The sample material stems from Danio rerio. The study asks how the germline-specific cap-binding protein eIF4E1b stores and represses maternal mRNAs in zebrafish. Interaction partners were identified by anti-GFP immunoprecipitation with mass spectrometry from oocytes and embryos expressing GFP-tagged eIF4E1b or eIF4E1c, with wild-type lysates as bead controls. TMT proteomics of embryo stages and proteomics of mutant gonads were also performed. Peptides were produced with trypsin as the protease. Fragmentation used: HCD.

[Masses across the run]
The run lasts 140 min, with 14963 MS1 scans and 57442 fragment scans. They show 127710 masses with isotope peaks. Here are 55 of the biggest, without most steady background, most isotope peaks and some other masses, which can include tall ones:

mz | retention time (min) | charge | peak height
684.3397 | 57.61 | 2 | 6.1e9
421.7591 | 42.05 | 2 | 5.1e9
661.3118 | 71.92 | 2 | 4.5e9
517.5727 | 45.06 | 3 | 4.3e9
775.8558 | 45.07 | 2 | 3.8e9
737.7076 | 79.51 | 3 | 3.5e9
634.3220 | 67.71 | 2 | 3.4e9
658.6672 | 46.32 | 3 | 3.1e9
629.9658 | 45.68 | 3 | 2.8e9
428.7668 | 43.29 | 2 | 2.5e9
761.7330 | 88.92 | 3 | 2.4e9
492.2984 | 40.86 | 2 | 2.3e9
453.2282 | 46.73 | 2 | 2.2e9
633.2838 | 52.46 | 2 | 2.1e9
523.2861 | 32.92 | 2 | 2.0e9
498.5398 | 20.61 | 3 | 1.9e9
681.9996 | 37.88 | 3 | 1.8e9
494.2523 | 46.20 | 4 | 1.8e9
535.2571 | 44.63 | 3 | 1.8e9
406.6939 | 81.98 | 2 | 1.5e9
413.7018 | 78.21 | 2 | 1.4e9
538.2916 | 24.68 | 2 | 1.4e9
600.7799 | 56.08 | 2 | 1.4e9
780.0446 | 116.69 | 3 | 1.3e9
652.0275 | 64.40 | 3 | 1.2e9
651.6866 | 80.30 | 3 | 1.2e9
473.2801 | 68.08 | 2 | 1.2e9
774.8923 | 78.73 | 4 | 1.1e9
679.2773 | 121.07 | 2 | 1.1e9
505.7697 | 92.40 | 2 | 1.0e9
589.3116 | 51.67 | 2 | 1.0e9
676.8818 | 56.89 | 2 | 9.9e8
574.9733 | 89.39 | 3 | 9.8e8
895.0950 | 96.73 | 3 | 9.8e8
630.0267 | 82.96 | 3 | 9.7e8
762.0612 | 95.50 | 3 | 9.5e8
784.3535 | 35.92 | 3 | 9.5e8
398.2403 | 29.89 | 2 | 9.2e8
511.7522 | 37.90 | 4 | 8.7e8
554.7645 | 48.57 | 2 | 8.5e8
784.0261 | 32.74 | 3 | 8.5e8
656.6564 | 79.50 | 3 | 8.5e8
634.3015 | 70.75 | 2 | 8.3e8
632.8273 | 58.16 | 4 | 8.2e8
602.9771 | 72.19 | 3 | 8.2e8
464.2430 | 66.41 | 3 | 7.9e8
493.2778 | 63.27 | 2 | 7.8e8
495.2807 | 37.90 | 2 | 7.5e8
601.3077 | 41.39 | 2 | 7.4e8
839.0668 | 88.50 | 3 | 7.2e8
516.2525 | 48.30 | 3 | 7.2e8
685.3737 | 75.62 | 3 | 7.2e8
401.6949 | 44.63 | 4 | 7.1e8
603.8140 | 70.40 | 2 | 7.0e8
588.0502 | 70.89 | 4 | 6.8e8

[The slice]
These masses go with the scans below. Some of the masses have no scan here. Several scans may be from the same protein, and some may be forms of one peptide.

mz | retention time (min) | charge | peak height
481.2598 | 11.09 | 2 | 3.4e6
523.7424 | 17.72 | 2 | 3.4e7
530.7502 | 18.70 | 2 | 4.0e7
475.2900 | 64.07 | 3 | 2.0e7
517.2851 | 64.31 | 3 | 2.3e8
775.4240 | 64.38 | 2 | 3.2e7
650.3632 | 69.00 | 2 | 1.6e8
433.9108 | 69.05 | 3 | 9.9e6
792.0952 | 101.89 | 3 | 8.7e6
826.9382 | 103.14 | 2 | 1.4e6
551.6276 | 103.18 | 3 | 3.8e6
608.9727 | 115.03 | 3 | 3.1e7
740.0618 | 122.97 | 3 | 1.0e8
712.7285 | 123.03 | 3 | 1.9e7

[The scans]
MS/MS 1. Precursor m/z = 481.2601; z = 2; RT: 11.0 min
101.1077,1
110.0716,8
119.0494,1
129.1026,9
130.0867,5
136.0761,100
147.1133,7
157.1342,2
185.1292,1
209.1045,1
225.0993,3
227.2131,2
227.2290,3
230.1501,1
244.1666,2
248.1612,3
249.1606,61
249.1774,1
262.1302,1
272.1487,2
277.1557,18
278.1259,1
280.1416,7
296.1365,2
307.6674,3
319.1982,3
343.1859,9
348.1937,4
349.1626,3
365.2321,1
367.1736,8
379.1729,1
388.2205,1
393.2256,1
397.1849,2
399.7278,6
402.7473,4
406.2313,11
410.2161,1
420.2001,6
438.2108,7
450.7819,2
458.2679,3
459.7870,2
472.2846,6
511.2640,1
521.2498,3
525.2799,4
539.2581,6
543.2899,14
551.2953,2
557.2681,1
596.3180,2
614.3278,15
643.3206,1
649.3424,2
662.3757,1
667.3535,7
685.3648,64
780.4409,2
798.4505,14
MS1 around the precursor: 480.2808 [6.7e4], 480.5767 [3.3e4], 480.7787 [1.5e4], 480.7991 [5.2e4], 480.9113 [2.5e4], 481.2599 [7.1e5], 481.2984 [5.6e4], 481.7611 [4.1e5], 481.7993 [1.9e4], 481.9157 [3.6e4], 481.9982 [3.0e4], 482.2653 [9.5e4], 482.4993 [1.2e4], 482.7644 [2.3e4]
Ions assigned: [(147.1133, "y1 +K"), (248.1612, "y2 +T"), (319.1982, "y3 +A"), (406.2313, "y4 +S"), (543.2899, "y5 +H"), (272.1487, "y5^2"), (614.3278, "y6 +A"), (307.6674, "y6^2"), (685.3648, "y7 +A"), (343.1859, "y7^2"), (798.4505, "y8 +L"), (399.7278, "y8^2"), (277.1557, "b2 +YL"), (348.1937, "b3 +A"), (643.3206, "b6 +AHS"), (129.1026, "y1-H2O"), (130.0867, "y1-NH3"), (230.1501, "y2-H2O"), (388.2205, "y4-H2O"), (525.2799, "y5-H2O"), (596.3180, "y6-H2O"), (667.3535, "y7-H2O"), (780.4409, "y8-H2O"), (249.1606, "a2"), (157.1342, "int. LA-CO"), (185.1292, "int. LA"), (209.1045, "int. AH"), (225.0993, "int. HS"), (278.1259, "int. AHS-H2O"), (280.1416, "int. AAH"), (296.1365, "int. AHS"), (367.1736, "int. AAHS"), (393.2256, "int. LAAH"), (397.1849, "int. HSAT"), (101.1077, "imm(K)"), (110.0716, "imm(H)"), (136.0761, "imm(Y)")]
Proposed sequence: YLAAHSATK (secure)
Protein: a variant or close relative of Vitellogenin 1 (vtg1, Q1LWN2)

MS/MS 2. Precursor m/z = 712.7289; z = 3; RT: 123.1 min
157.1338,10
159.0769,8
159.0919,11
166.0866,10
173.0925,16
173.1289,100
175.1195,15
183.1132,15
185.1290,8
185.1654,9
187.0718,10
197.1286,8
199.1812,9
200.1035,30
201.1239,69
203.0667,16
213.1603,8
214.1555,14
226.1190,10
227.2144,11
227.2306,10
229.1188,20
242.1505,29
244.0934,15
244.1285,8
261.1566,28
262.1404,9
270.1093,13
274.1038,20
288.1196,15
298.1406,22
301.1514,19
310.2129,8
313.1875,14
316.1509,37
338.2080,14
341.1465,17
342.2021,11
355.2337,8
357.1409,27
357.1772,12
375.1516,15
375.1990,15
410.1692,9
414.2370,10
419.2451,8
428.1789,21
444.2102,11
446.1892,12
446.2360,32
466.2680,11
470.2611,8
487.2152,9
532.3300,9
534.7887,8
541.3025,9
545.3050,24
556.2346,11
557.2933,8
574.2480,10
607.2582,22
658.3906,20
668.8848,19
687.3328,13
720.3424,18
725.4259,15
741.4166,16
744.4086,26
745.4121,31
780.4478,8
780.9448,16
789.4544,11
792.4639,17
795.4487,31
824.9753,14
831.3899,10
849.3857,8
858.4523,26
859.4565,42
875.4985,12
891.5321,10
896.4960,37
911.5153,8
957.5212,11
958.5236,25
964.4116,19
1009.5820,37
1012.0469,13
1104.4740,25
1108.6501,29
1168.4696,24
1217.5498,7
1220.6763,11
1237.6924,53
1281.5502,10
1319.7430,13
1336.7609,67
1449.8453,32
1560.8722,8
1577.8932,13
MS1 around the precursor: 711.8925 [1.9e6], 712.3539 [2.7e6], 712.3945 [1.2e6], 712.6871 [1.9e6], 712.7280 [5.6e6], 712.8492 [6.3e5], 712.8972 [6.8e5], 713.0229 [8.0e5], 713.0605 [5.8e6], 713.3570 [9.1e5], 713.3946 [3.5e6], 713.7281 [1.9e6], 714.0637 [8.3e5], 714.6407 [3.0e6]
Ions assigned: [(261.1566, "y2 +NK"), (375.1990, "y3 +N"), (446.2360, "y4 +A"), (545.3050, "y5 +V"), (658.3906, "y6 +L"), (795.4487, "y7 +H"), (896.4960, "y8 +T"), (1009.5820, "y9 +L"), (1108.6501, "y10 +V"), (1237.6924, "y11 +E"), (1336.7609, "y12 +V"), (668.8848, "y12^2"), (1449.8453, "y13 +I"), (725.4259, "y13^2"), (1577.8932, "y14 +Q"), (789.4544, "y14^2"), (824.9753, "y15^2 +A"), (875.4985, "y16^2 +T"), (1012.0469, "y19^2 +SDA"), (201.1239, "b2 +IS"), (316.1509, "b3 +D"), (687.3328, "b7"), (244.1285, "y2-NH3"), (1220.6763, "y11-NH3"), (1319.7430, "y12-NH3"), (1560.8722, "y14-NH3"), (780.4478, "y14-H2O^2"), (780.9448, "y14-NH3^2"), (183.1132, "b2-H2O"), (298.1406, "b3-H2O"), (173.1289, "a2"), (159.0769, "int. DA-CO"), (173.0925, "int. AT"), (185.1654, "int. IV-CO"), (187.0718, "int. DA"), (200.1035, "int. AQ"), (203.0667, "int. SD"), (213.1603, "int. IV"), (214.1555, "int. QI-CO"), (229.1188, "int. VE"), (242.1505, "int. QI"), (270.1093, "int. DAT-H2O"), (274.1038, "int. SDA"), (288.1196, "int. DAT"), (301.1514, "int. TAQ"), (313.1875, "int. AQI"), (342.2021, "int. IVE"), (375.1516, "int. SDAT"), (414.2370, "int. TAQI"), (470.2611, "int. QIVE")]
Proposed sequence: ISDATAQIVEVLTHLVANNK (secure)
Protein: a variant or close relative of Vitellogenin 1 (vtg1, Q1LWN2)

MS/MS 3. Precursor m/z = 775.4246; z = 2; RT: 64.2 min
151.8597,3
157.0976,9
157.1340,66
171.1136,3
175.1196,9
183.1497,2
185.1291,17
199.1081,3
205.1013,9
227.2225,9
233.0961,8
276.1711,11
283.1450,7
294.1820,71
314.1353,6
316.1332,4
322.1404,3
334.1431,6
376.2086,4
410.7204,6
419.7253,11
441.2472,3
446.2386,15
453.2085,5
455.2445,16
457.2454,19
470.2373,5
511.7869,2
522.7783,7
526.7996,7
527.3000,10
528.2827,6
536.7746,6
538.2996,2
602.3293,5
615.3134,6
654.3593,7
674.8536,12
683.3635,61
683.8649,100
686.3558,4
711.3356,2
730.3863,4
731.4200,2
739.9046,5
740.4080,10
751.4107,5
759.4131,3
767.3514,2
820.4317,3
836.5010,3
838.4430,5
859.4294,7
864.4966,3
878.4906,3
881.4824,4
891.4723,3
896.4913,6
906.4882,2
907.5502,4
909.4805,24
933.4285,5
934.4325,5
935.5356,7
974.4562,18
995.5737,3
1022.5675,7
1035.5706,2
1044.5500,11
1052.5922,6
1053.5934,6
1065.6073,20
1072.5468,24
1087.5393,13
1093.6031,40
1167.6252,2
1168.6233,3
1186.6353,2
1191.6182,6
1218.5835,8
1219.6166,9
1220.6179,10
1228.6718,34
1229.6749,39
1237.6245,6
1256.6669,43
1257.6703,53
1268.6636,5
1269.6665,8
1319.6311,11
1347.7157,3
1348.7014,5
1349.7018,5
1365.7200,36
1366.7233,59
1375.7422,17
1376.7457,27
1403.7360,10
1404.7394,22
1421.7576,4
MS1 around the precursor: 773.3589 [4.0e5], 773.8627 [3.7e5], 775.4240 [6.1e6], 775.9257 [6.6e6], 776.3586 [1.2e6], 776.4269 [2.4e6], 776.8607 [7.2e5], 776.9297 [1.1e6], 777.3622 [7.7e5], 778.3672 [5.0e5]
Ions assigned: [(294.1820, "y2 +FK"), (457.2454, "y3 +Y"), (528.2827, "y4 +A"), (615.3134, "y5 +S"), (686.3558, "y6 +A"), (896.4913, "y8 +PL"), (1052.5922, "y9 +R"), (526.7996, "y9^2"), (1167.6252, "y10 +D"), (1268.6636, "y11 +T"), (1365.7200, "y12 +P"), (683.3635, "y12^2"), (739.9046, "y13^2 +L"), (185.1291, "b2 +AL"), (654.3593, "b6"), (751.4107, "b7 +P"), (376.2086, "b7^2"), (864.4966, "b8 +L"), (935.5356, "b9 +A"), (1022.5675, "b10 +S"), (511.7869, "b10^2"), (1093.6031, "b11 +A"), (1256.6669, "b12 +Y"), (1403.7360, "b13 +F"), (276.1711, "y2-H2O"), (1035.5706, "y9-NH3"), (1347.7157, "y12-H2O"), (1348.7014, "y12-NH3"), (674.8536, "y12-NH3^2"), (538.2996, "b11-H2O^2"), (157.1340, "a2"), (836.5010, "a8"), (1065.6073, "a11"), (1228.6718, "a12"), (1375.7422, "a13"), (314.1353, "int. PTD"), (322.1404, "int. SAY"), (470.2373, "int. PTDR"), (683.8649, "y12^2 isotope"), (1053.5934, "y9 isotope"), (1168.6233, "y10 isotope"), (1229.6749, "a12 isotope"), (1257.6703, "b12 isotope"), (1349.7018, "y12-NH3 isotope"), (1366.7233, "y12 isotope"), (1376.7457, "a13 isotope")]
Proposed sequence: ALPTDRPLASAYFK (secure)
Protein: a variant or close relative of Vitellogenin 1 (vtg1, Q1LWN2)

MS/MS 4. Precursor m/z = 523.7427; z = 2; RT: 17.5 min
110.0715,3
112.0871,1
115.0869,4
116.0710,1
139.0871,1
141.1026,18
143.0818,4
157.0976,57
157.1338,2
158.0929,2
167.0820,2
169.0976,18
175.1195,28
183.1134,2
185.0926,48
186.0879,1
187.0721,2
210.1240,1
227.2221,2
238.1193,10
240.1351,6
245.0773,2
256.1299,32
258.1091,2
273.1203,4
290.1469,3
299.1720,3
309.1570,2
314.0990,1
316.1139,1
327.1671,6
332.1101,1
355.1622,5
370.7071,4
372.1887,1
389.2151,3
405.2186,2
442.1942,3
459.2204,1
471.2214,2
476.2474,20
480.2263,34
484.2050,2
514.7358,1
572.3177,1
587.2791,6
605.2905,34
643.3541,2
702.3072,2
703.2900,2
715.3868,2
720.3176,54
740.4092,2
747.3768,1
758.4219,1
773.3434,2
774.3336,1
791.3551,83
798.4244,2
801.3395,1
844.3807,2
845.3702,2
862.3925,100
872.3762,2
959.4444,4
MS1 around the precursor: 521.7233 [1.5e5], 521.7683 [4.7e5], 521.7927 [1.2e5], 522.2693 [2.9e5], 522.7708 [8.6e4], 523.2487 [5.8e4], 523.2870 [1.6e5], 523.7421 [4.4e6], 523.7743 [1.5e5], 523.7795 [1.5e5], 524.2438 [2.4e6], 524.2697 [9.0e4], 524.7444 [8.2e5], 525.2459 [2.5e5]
Ions assigned: [(175.1195, "y1 +R"), (290.1469, "y2 +D"), (389.2151, "y3 +V"), (476.2474, "y4 +S"), (605.2905, "y5 +E"), (720.3176, "y6 +D"), (791.3551, "y7 +A"), (862.3925, "y8 +A"), (959.4444, "y9 +P"), (480.2263, "y9^2"), (185.0926, "b2 +SP"), (256.1299, "b3 +A"), (327.1671, "b4 +A"), (442.1942, "b5 +D"), (158.0929, "y1-NH3"), (273.1203, "y2-NH3"), (372.1887, "y3-NH3"), (459.2204, "y4-NH3"), (587.2791, "y5-H2O"), (702.3072, "y6-H2O"), (703.2900, "y6-NH3"), (773.3434, "y7-H2O"), (774.3336, "y7-NH3"), (844.3807, "y8-H2O"), (845.3702, "y8-NH3"), (471.2214, "y9-H2O^2"), (167.0820, "b2-H2O"), (238.1193, "b3-H2O"), (309.1570, "b4-H2O"), (157.0976, "a2"), (299.1720, "a4"), (514.7358, "parent-H2O^2"), (115.0869, "int. AA-CO"), (141.1026, "int. PA-CO"), (143.0818, "int. AA"), (169.0976, "int. PA"), (187.0721, "int. AD"), (240.1351, "int. PAA"), (245.0773, "int. DE"), (258.1091, "int. AAD"), (314.0990, "int. DES-H2O"), (316.1139, "int. ADE"), (332.1101, "int. DES"), (355.1622, "int. PAAD"), (484.2050, "int. PAADE"), (112.0871, "imm(R-NH3)")]
Proposed sequence: SPAADESVDR (secure)
Protein: a variant or close relative of Vitellogenin 1 (vtg1, Q1LWN2)

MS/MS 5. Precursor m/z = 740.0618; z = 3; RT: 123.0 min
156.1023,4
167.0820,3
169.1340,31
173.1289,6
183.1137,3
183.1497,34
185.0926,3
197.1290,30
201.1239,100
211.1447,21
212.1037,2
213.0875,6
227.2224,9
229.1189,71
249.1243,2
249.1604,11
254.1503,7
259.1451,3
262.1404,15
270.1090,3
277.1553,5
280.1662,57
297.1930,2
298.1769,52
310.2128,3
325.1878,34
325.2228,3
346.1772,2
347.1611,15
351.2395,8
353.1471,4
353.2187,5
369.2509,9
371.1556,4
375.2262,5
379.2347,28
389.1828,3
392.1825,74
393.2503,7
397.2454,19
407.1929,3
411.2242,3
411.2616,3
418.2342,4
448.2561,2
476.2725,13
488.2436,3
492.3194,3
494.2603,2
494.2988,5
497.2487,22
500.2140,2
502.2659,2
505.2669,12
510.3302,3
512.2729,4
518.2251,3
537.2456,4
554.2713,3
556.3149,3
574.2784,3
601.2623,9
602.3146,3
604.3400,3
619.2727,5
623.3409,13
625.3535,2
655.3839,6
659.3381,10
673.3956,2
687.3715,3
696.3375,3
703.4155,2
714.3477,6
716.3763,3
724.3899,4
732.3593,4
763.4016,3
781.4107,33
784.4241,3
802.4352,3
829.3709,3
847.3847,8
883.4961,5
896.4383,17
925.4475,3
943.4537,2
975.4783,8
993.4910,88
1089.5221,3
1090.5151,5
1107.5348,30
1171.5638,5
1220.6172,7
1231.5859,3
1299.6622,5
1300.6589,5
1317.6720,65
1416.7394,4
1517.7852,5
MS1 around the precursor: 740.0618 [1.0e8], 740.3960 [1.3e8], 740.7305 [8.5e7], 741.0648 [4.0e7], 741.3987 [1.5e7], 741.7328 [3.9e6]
Ions assigned: [(262.1404, "y2 +DK"), (375.2262, "y3 +I"), (476.2725, "y4 +T"), (623.3409, "y5 +F"), (724.3899, "y6 +T"), (781.4107, "y7 +G"), (896.4383, "y8 +D"), (993.4910, "y9 +P"), (497.2487, "y9^2"), (1107.5348, "y10 +N"), (554.2713, "y10^2"), (1220.6172, "y11 +I"), (1317.6720, "y12 +P"), (659.3381, "y12^2"), (1416.7394, "y13 +V"), (1517.7852, "y14 +T"), (229.1189, "b2 +DI"), (392.1825, "b3 +Y"), (505.2669, "b4 +L"), (602.3146, "b5 +P"), (802.4352, "b7 +VT"), (763.4016, "y7-H2O"), (975.4783, "y9-H2O"), (488.2436, "y9-H2O^2"), (1089.5221, "y10-H2O"), (1090.5151, "y10-NH3"), (1299.6622, "y12-H2O"), (784.4241, "b7-H2O"), (883.4961, "b8-H2O"), (201.1239, "a2"), (169.1340, "int. PV-CO"), (183.1497, "int. LP-CO"), (185.0926, "int. PD-CO"), (197.1290, "int. PV"), (211.1447, "int. LP"), (212.1037, "int. NP"), (213.0875, "int. PD"), (249.1243, "int. TF"), (249.1604, "int. IY-CO"), (270.1090, "int. PDG"), (277.1553, "int. IY"), (280.1662, "int. PVT-H2O"), (298.1769, "int. PVT"), (310.2128, "int. LPV"), (325.1878, "int. PIN"), (371.1556, "int. PDGT"), (397.2454, "int. PVTV"), (407.1929, "int. GTFT"), (411.2616, "int. LPVT"), (494.2988, "int. PVTVP"), (518.2251, "int. PDGTF"), (619.2727, "int. PDGTFT"), (1300.6589, "y12-H2O isotope")]
Proposed sequence: DIYLPVTVPINPDGTFTIDK (secure)
Protein: a variant or close relative of Vitellogenin 1 (vtg1, Q1LWN2)

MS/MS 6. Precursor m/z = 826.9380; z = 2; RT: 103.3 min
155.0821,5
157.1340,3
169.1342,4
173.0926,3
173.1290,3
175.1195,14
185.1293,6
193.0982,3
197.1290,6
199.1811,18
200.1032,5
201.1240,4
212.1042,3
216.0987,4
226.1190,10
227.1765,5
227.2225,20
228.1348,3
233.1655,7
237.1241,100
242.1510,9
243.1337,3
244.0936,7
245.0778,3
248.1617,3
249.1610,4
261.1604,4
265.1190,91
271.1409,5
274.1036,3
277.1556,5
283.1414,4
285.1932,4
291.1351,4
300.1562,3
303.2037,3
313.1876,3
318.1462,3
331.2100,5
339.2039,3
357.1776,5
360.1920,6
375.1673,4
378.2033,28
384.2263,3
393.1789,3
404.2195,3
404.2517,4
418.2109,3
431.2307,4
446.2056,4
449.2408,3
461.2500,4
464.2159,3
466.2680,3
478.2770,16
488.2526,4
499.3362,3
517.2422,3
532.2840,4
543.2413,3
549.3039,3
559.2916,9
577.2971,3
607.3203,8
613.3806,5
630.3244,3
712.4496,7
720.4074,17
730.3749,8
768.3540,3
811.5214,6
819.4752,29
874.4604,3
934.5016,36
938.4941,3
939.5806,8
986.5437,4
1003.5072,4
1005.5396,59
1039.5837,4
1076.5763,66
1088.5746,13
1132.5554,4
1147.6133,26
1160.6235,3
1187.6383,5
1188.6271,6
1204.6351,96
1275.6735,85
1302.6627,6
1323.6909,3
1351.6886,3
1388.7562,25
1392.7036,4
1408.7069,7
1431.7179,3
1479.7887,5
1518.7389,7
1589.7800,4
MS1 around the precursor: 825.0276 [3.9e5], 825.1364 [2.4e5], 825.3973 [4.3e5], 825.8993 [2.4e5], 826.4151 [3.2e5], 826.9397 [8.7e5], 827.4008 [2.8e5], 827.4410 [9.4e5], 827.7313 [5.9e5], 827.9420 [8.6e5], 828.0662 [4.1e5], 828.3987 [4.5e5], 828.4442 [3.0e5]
Ions assigned: [(175.1195, "y1 +R"), (331.2100, "y3 +GV"), (478.2770, "y4 +F"), (607.3203, "y5 +E"), (720.4074, "y6 +I"), (819.4752, "y7 +V"), (934.5016, "y8 +D"), (1005.5396, "y9 +A"), (1076.5763, "y10 +A"), (1147.6133, "y11 +A"), (1204.6351, "y12 +G"), (1275.6735, "y13 +A"), (1388.7562, "y14 +L"), (265.1190, "b2 +TY"), (378.2033, "b3 +L"), (449.2408, "b4 +A"), (577.2971, "b6 +GA"), (461.2500, "y4-NH3"), (360.1920, "b3-H2O"), (431.2307, "b4-H2O"), (488.2526, "b5-H2O"), (559.2916, "b6-H2O"), (630.3244, "b7-H2O"), (237.1241, "a2"), (549.3039, "a6"), (157.1340, "int. LA-CO"), (185.1293, "int. LA"), (200.1032, "int. AGA"), (242.1510, "int. LAG"), (243.1337, "int. IE"), (249.1610, "int. YL-CO"), (271.1409, "int. AGAA"), (277.1556, "int. YL"), (313.1876, "int. LAGA"), (357.1776, "int. AADV")]
Proposed sequence: TYLAGAAADVIEFGVR (secure)
Protein: a variant or close relative of Vitellogenin 1 (vtg1, Q1LWN2)

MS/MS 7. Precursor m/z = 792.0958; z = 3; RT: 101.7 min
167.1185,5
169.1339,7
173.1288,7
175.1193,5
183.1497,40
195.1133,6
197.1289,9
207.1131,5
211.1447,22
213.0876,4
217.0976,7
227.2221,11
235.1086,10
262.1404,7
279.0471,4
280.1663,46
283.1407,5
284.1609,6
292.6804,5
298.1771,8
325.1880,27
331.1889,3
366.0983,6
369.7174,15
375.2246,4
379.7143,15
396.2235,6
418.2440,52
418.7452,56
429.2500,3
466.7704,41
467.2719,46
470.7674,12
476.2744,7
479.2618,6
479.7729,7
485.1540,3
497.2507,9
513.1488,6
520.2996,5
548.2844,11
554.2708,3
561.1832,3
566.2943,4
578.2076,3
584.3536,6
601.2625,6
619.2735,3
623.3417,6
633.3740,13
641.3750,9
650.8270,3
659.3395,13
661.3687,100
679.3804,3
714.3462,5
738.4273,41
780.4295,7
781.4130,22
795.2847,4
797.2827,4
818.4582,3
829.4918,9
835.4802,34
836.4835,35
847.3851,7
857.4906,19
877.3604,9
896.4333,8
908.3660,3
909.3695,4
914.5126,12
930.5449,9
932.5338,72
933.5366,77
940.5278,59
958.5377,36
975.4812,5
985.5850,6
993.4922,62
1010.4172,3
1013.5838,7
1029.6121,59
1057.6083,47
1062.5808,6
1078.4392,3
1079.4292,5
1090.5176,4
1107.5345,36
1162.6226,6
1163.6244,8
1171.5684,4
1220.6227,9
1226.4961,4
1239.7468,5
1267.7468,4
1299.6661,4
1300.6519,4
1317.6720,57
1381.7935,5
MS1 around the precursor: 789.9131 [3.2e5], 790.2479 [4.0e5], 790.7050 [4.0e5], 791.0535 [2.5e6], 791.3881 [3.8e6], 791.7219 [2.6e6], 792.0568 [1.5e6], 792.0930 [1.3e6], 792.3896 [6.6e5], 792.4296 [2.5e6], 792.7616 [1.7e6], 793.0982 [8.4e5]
Compared with scan 5, the neutral mass is about 156.10 Da heavier. The peaks in common include that scan's y8, y9, y9^2, y10, y10^2, y11, y12 and y12^2. Shifted by that mass: that scan's b3 to 548.2844 (b4 here), b4 to 661.3687 (b5 here), b7 to 958.5377 (b8 here).
Ions assigned: [(262.1404, "y2 +DK"), (375.2246, "y3 +I"), (476.2744, "y4 +T"), (623.3417, "y5 +F"), (781.4130, "y7 +GT"), (896.4333, "y8 +D"), (993.4922, "y9 +P"), (497.2507, "y9^2"), (1107.5345, "y10 +N"), (554.2708, "y10^2"), (1220.6227, "y11 +I"), (1317.6720, "y12 +P"), (659.3395, "y12^2"), (548.2844, "b4"), (661.3687, "b5 +L"), (331.1889, "b5^2"), (379.7143, "b6^2 +P"), (857.4906, "b7 +V"), (429.2500, "b7^2"), (958.5377, "b8 +T"), (479.7729, "b8^2"), (1057.6083, "b9 +V"), (1267.7468, "b11 +PI"), (1381.7935, "b12 +N"), (975.4812, "y9-H2O"), (1090.5176, "y10-NH3"), (1299.6661, "y12-H2O"), (1300.6519, "y12-NH3"), (650.8270, "y12-NH3^2"), (940.5278, "b8-H2O"), (470.7674, "b8-H2O^2"), (520.2996, "b9-H2O^2"), (633.3740, "a5"), (829.4918, "a7"), (930.5449, "a8"), (1029.6121, "a9"), (1239.7468, "a11"), (280.1663, "int. PVT-H2O"), (298.1771, "int. PVT"), (325.1880, "int. PIN"), (619.2735, "int. PDGTFT")]
Proposed sequence: RDIYLPVTVPINPDGTFTIDK (secure)
Protein: a variant or close relative of Vitellogenin 1 (vtg1, Q1LWN2)

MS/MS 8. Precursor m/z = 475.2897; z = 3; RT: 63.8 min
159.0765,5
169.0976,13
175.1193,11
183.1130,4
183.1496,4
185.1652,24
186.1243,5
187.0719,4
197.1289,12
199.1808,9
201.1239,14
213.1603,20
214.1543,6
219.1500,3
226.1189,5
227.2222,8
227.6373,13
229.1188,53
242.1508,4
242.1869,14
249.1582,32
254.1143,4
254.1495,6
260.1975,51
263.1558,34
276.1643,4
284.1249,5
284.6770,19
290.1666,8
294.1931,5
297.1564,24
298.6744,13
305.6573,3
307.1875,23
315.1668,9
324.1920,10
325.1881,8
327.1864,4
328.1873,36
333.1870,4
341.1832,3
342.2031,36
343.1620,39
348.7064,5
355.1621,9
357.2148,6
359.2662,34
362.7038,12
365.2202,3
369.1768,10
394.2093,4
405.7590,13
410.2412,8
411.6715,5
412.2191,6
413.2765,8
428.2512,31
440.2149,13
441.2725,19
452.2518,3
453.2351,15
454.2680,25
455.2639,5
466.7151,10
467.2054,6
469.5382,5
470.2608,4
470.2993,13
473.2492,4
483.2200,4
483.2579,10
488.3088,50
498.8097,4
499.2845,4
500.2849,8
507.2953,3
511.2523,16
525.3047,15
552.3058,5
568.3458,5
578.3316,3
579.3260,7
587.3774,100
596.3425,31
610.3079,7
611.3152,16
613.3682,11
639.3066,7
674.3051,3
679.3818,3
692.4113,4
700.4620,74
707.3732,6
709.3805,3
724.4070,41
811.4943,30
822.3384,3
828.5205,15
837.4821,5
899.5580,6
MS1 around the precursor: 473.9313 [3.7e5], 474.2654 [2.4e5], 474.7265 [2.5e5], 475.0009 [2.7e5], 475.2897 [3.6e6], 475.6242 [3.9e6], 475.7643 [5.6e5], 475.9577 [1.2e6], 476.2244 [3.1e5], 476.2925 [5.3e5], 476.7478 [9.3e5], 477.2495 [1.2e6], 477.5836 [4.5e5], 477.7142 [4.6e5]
Ions assigned: [(260.1975, "y2 +LK"), (359.2662, "y3 +V"), (488.3088, "y4 +E"), (587.3774, "y5 +V"), (294.1931, "y5^2"), (700.4620, "y6 +I"), (828.5205, "y7 +Q"), (899.5580, "y8 +A"), (498.8097, "y9^2 +P"), (242.1869, "b2 +IK"), (357.2148, "b3 +D"), (428.2512, "b4 +A"), (525.3047, "b5 +P"), (263.1558, "b5^2"), (596.3425, "b6 +A"), (298.6744, "b6^2"), (724.4070, "b7 +Q"), (362.7038, "b7^2"), (837.4821, "b8 +I"), (470.2993, "y4-H2O"), (811.4943, "y7-NH3"), (405.7590, "y7-H2O^2"), (441.2725, "y8-H2O^2"), (410.2412, "b4-H2O"), (507.2953, "b5-H2O"), (254.1495, "b5-H2O^2"), (578.3316, "b6-H2O"), (707.3732, "b7-NH3"), (568.3458, "a6"), (159.0765, "int. DA-CO"), (169.0976, "int. AP"), (185.1652, "int. IV-CO"), (187.0719, "int. DA"), (201.1239, "int. VE-CO"), (213.1603, "int. IV"), (214.1543, "int. QI-CO"), (229.1188, "int. VE"), (242.1508, "int. QI"), (284.1249, "int. DAP"), (297.1564, "int. PAQ"), (315.1668, "int. KDA"), (324.1920, "int. IVE-H2O"), (328.1873, "int. VEV"), (342.2031, "int. IVE"), (355.1621, "int. DAPA"), (412.2191, "int. KDAP"), (470.2608, "int. QIVE")]
Proposed sequence: IKDAPAQIVEVLK (secure)
Protein: a variant or close relative of Vitellogenin 1 (vtg1, Q1LWN2)

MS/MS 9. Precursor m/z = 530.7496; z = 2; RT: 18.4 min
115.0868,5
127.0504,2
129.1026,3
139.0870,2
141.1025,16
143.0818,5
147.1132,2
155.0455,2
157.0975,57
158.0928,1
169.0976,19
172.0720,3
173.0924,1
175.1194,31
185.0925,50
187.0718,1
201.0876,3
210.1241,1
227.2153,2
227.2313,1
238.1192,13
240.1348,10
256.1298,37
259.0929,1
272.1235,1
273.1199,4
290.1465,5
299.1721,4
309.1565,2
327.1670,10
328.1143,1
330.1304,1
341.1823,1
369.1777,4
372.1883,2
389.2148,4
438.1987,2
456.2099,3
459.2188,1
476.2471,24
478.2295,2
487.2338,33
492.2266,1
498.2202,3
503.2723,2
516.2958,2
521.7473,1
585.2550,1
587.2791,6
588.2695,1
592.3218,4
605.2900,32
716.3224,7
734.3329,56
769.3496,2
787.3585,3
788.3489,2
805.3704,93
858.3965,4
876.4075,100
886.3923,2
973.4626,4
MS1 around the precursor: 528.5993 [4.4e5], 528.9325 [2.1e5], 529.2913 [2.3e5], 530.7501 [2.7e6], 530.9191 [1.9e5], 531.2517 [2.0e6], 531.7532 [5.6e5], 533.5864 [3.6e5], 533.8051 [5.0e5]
Ions assigned: [(175.1194, "y1 +R"), (290.1465, "y2 +D"), (389.2148, "y3 +V"), (476.2471, "y4 +S"), (605.2900, "y5 +E"), (734.3329, "y6 +E"), (805.3704, "y7 +A"), (876.4075, "y8 +A"), (973.4626, "y9 +P"), (487.2338, "y9^2"), (185.0925, "b2 +SP"), (256.1298, "b3 +A"), (327.1670, "b4 +A"), (456.2099, "b5 +E"), (585.2550, "b6 +E"), (158.0928, "y1-NH3"), (273.1199, "y2-NH3"), (372.1883, "y3-NH3"), (459.2188, "y4-NH3"), (587.2791, "y5-H2O"), (588.2695, "y5-NH3"), (716.3224, "y6-H2O"), (787.3585, "y7-H2O"), (788.3489, "y7-NH3"), (858.3965, "y8-H2O"), (478.2295, "y9-H2O^2"), (238.1192, "b3-H2O"), (309.1565, "b4-H2O"), (438.1987, "b5-H2O"), (157.0975, "a2"), (299.1721, "a4"), (521.7473, "parent-H2O^2"), (115.0868, "int. AA-CO"), (141.1025, "int. PA-CO"), (143.0818, "int. AA"), (169.0976, "int. PA"), (173.0924, "int. AE-CO"), (201.0876, "int. AE"), (240.1348, "int. PAA"), (259.0929, "int. EE"), (272.1235, "int. AAE"), (330.1304, "int. AEE"), (369.1777, "int. PAAE"), (498.2202, "int. PAAEE")]
Proposed sequence: SPAAEESVDR (secure)
Protein: a variant or close relative of Vitellogenin 1 (vtg1, Q1LWN2)

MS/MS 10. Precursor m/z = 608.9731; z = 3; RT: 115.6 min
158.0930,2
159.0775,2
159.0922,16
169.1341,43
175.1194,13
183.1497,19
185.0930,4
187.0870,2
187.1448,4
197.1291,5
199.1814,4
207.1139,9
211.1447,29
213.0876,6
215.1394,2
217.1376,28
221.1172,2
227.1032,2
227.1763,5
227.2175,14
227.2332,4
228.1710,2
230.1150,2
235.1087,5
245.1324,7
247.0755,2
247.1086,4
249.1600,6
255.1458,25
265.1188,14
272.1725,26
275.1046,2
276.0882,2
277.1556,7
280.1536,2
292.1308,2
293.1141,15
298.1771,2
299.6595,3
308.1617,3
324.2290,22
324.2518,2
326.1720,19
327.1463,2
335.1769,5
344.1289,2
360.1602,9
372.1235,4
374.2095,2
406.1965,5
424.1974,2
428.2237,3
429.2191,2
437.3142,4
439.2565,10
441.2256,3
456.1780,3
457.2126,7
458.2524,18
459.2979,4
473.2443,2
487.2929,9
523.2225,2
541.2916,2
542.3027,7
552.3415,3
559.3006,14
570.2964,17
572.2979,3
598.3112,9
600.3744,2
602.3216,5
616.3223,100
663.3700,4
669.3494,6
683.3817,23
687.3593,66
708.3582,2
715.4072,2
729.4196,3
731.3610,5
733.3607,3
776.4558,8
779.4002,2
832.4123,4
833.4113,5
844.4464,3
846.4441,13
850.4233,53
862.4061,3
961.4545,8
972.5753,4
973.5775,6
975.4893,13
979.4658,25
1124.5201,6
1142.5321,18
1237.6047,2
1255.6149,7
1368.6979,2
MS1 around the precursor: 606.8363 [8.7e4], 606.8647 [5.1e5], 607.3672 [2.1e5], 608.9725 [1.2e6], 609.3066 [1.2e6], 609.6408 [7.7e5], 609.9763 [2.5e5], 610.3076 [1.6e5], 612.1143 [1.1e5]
Ions assigned: [(175.1194, "y1 +R"), (272.1725, "y2 +P"), (458.2524, "y3 +W"), (559.3006, "y4 +T"), (280.1536, "y4^2"), (616.3223, "y5 +G"), (687.3593, "y6 +A"), (850.4233, "y7 +Y"), (979.4658, "y8 +E"), (1142.5321, "y9 +Y"), (1255.6149, "y10 +L"), (1368.6979, "y11 +L"), (245.1324, "b2 +LM"), (360.1602, "b3 +D"), (457.2126, "b4 +P"), (570.2964, "b5 +L"), (683.3817, "b6 +L"), (846.4441, "b7 +Y"), (975.4893, "b8 +E"), (158.0930, "y1-NH3"), (255.1458, "y2-NH3"), (441.2256, "y3-NH3"), (221.1172, "y3-NH3^2"), (541.2916, "y4-H2O"), (598.3112, "y5-H2O"), (299.6595, "y5-H2O^2"), (669.3494, "y6-H2O"), (335.1769, "y6-H2O^2"), (832.4123, "y7-H2O"), (961.4545, "y8-H2O"), (1124.5201, "y9-H2O"), (1237.6047, "y10-H2O"), (217.1376, "a2"), (429.2191, "a4"), (542.3027, "a5"), (159.0775, "int. GT"), (183.1497, "int. PL-CO"), (185.0930, "int. DP-CO"), (199.1814, "int. LL-CO"), (207.1139, "int. YA-CO"), (211.1447, "int. PL"), (213.0876, "int. DP"), (227.1763, "int. LL"), (230.1150, "int. AGT"), (235.1087, "int. YA"), (247.0755, "int. MD"), (249.1600, "int. LY-CO"), (265.1188, "int. YE-CO"), (275.1046, "int. YE-H2O"), (277.1556, "int. LY"), (292.1308, "int. YAG"), (293.1141, "int. YE"), (324.2290, "int. PLL"), (326.1720, "int. DPL"), (344.1289, "int. MDP"), (406.1965, "int. LYE"), (439.2565, "int. DPLL"), (456.1780, "int. YEY"), (487.2929, "int. PLLY"), (779.4002, "int. PLLYEY"), (159.0922, "imm(W)")]
Proposed sequence: LMDPLLYEYAGTWPR (secure)
Protein: a variant or close relative of Vitellogenin 1 (vtg1, Q1LWN2)

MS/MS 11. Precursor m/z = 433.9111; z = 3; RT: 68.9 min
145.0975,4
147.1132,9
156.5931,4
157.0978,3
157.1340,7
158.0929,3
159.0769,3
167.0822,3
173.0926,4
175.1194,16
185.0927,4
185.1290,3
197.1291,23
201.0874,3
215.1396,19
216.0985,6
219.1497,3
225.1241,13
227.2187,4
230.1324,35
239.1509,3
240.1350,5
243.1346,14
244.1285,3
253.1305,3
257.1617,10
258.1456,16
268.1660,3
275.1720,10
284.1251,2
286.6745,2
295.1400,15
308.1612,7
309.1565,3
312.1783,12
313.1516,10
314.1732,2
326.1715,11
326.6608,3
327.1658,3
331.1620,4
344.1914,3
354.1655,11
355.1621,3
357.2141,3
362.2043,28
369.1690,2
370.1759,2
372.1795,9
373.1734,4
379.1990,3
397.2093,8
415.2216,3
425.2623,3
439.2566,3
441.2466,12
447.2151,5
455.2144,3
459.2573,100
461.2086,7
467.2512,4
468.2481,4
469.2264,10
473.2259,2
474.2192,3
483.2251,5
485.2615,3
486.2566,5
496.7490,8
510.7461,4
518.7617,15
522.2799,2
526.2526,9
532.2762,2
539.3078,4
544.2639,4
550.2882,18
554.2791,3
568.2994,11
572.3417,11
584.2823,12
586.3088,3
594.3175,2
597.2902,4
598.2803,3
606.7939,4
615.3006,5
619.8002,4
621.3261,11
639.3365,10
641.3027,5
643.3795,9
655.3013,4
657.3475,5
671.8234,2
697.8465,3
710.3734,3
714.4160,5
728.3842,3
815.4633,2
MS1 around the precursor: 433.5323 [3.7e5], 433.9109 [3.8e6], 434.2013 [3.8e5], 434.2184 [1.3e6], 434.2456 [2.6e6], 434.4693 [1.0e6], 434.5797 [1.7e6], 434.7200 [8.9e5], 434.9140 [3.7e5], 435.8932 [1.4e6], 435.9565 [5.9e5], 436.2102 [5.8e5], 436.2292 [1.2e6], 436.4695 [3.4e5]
Ions assigned: [(147.1132, "y1 +K"), (275.1720, "y2 +Q"), (362.2043, "y3 +S"), (459.2573, "y4 +P"), (230.1324, "y4^2"), (572.3417, "y5 +L"), (286.6745, "y5^2"), (643.3795, "y6 +A"), (714.4160, "y7 +A"), (815.4633, "y8 +T"), (243.1346, "b2 +EI"), (372.1795, "b3 +E"), (485.2615, "b4 +L"), (586.3088, "b5 +T"), (657.3475, "b6 +A"), (728.3842, "b7 +A"), (257.1617, "y2-H2O"), (258.1456, "y2-NH3"), (344.1914, "y3-H2O"), (173.0926, "y3-NH3^2"), (441.2466, "y4-H2O"), (225.1241, "b2-H2O"), (354.1655, "b3-H2O"), (467.2512, "b4-H2O"), (568.2994, "b5-H2O"), (639.3365, "b6-H2O"), (710.3734, "b7-H2O"), (215.1396, "a2"), (157.0978, "int. PS-CO"), (157.1340, "int. AL-CO"), (167.0822, "int. PS-H2O"), (185.0927, "int. PS"), (185.1290, "int. AL"), (216.0985, "int. SQ"), (244.1285, "int. TAA"), (295.1400, "int. PSQ-H2O"), (313.1516, "int. PSQ"), (357.2141, "int. LTAA"), (415.2216, "int. ELTA")]
Proposed sequence: EIELTAALPSQK (secure)
Protein: a variant or close relative of Vitellogenin 1 (vtg1, Q1LWN2)

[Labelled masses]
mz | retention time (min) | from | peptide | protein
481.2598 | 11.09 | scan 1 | YLAAHSATK | a variant or close relative of vtg1
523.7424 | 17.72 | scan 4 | SPAADESVDR | a variant or close relative of vtg1
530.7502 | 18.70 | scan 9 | SPAAEESVDR | a variant or close relative of vtg1
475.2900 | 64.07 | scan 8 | IKDAPAQIVEVLK | a variant or close relative of vtg1
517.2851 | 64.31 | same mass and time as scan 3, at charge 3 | ALPTDRPLASAYFK | a variant or close relative of vtg1
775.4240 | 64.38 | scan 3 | ALPTDRPLASAYFK | a variant or close relative of vtg1
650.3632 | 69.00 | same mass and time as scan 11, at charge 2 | EIELTAALPSQK | a variant or close relative of vtg1
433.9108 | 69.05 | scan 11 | EIELTAALPSQK | a variant or close relative of vtg1
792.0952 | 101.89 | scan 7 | RDIYLPVTVPINPDGTFTIDK | a variant or close relative of vtg1
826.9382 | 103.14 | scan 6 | TYLAGAAADVIEFGVR | a variant or close relative of vtg1
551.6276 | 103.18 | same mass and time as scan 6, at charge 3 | TYLAGAAADVIEFGVR | a variant or close relative of vtg1
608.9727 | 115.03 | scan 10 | LMDPLLYEYAGTWPR | a variant or close relative of vtg1
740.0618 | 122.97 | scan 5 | DIYLPVTVPINPDGTFTIDK | a variant or close relative of vtg1
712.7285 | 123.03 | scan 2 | ISDATAQIVEVLTHLVANNK | a variant or close relative of vtg1

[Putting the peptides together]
- Scans 1, 2, 3, 4, 5, 6, 7, 8, 9, 10 and 11: 11 peptides of Vitellogenin 1 (vtg1, Q1LWN2) or of its close relatives.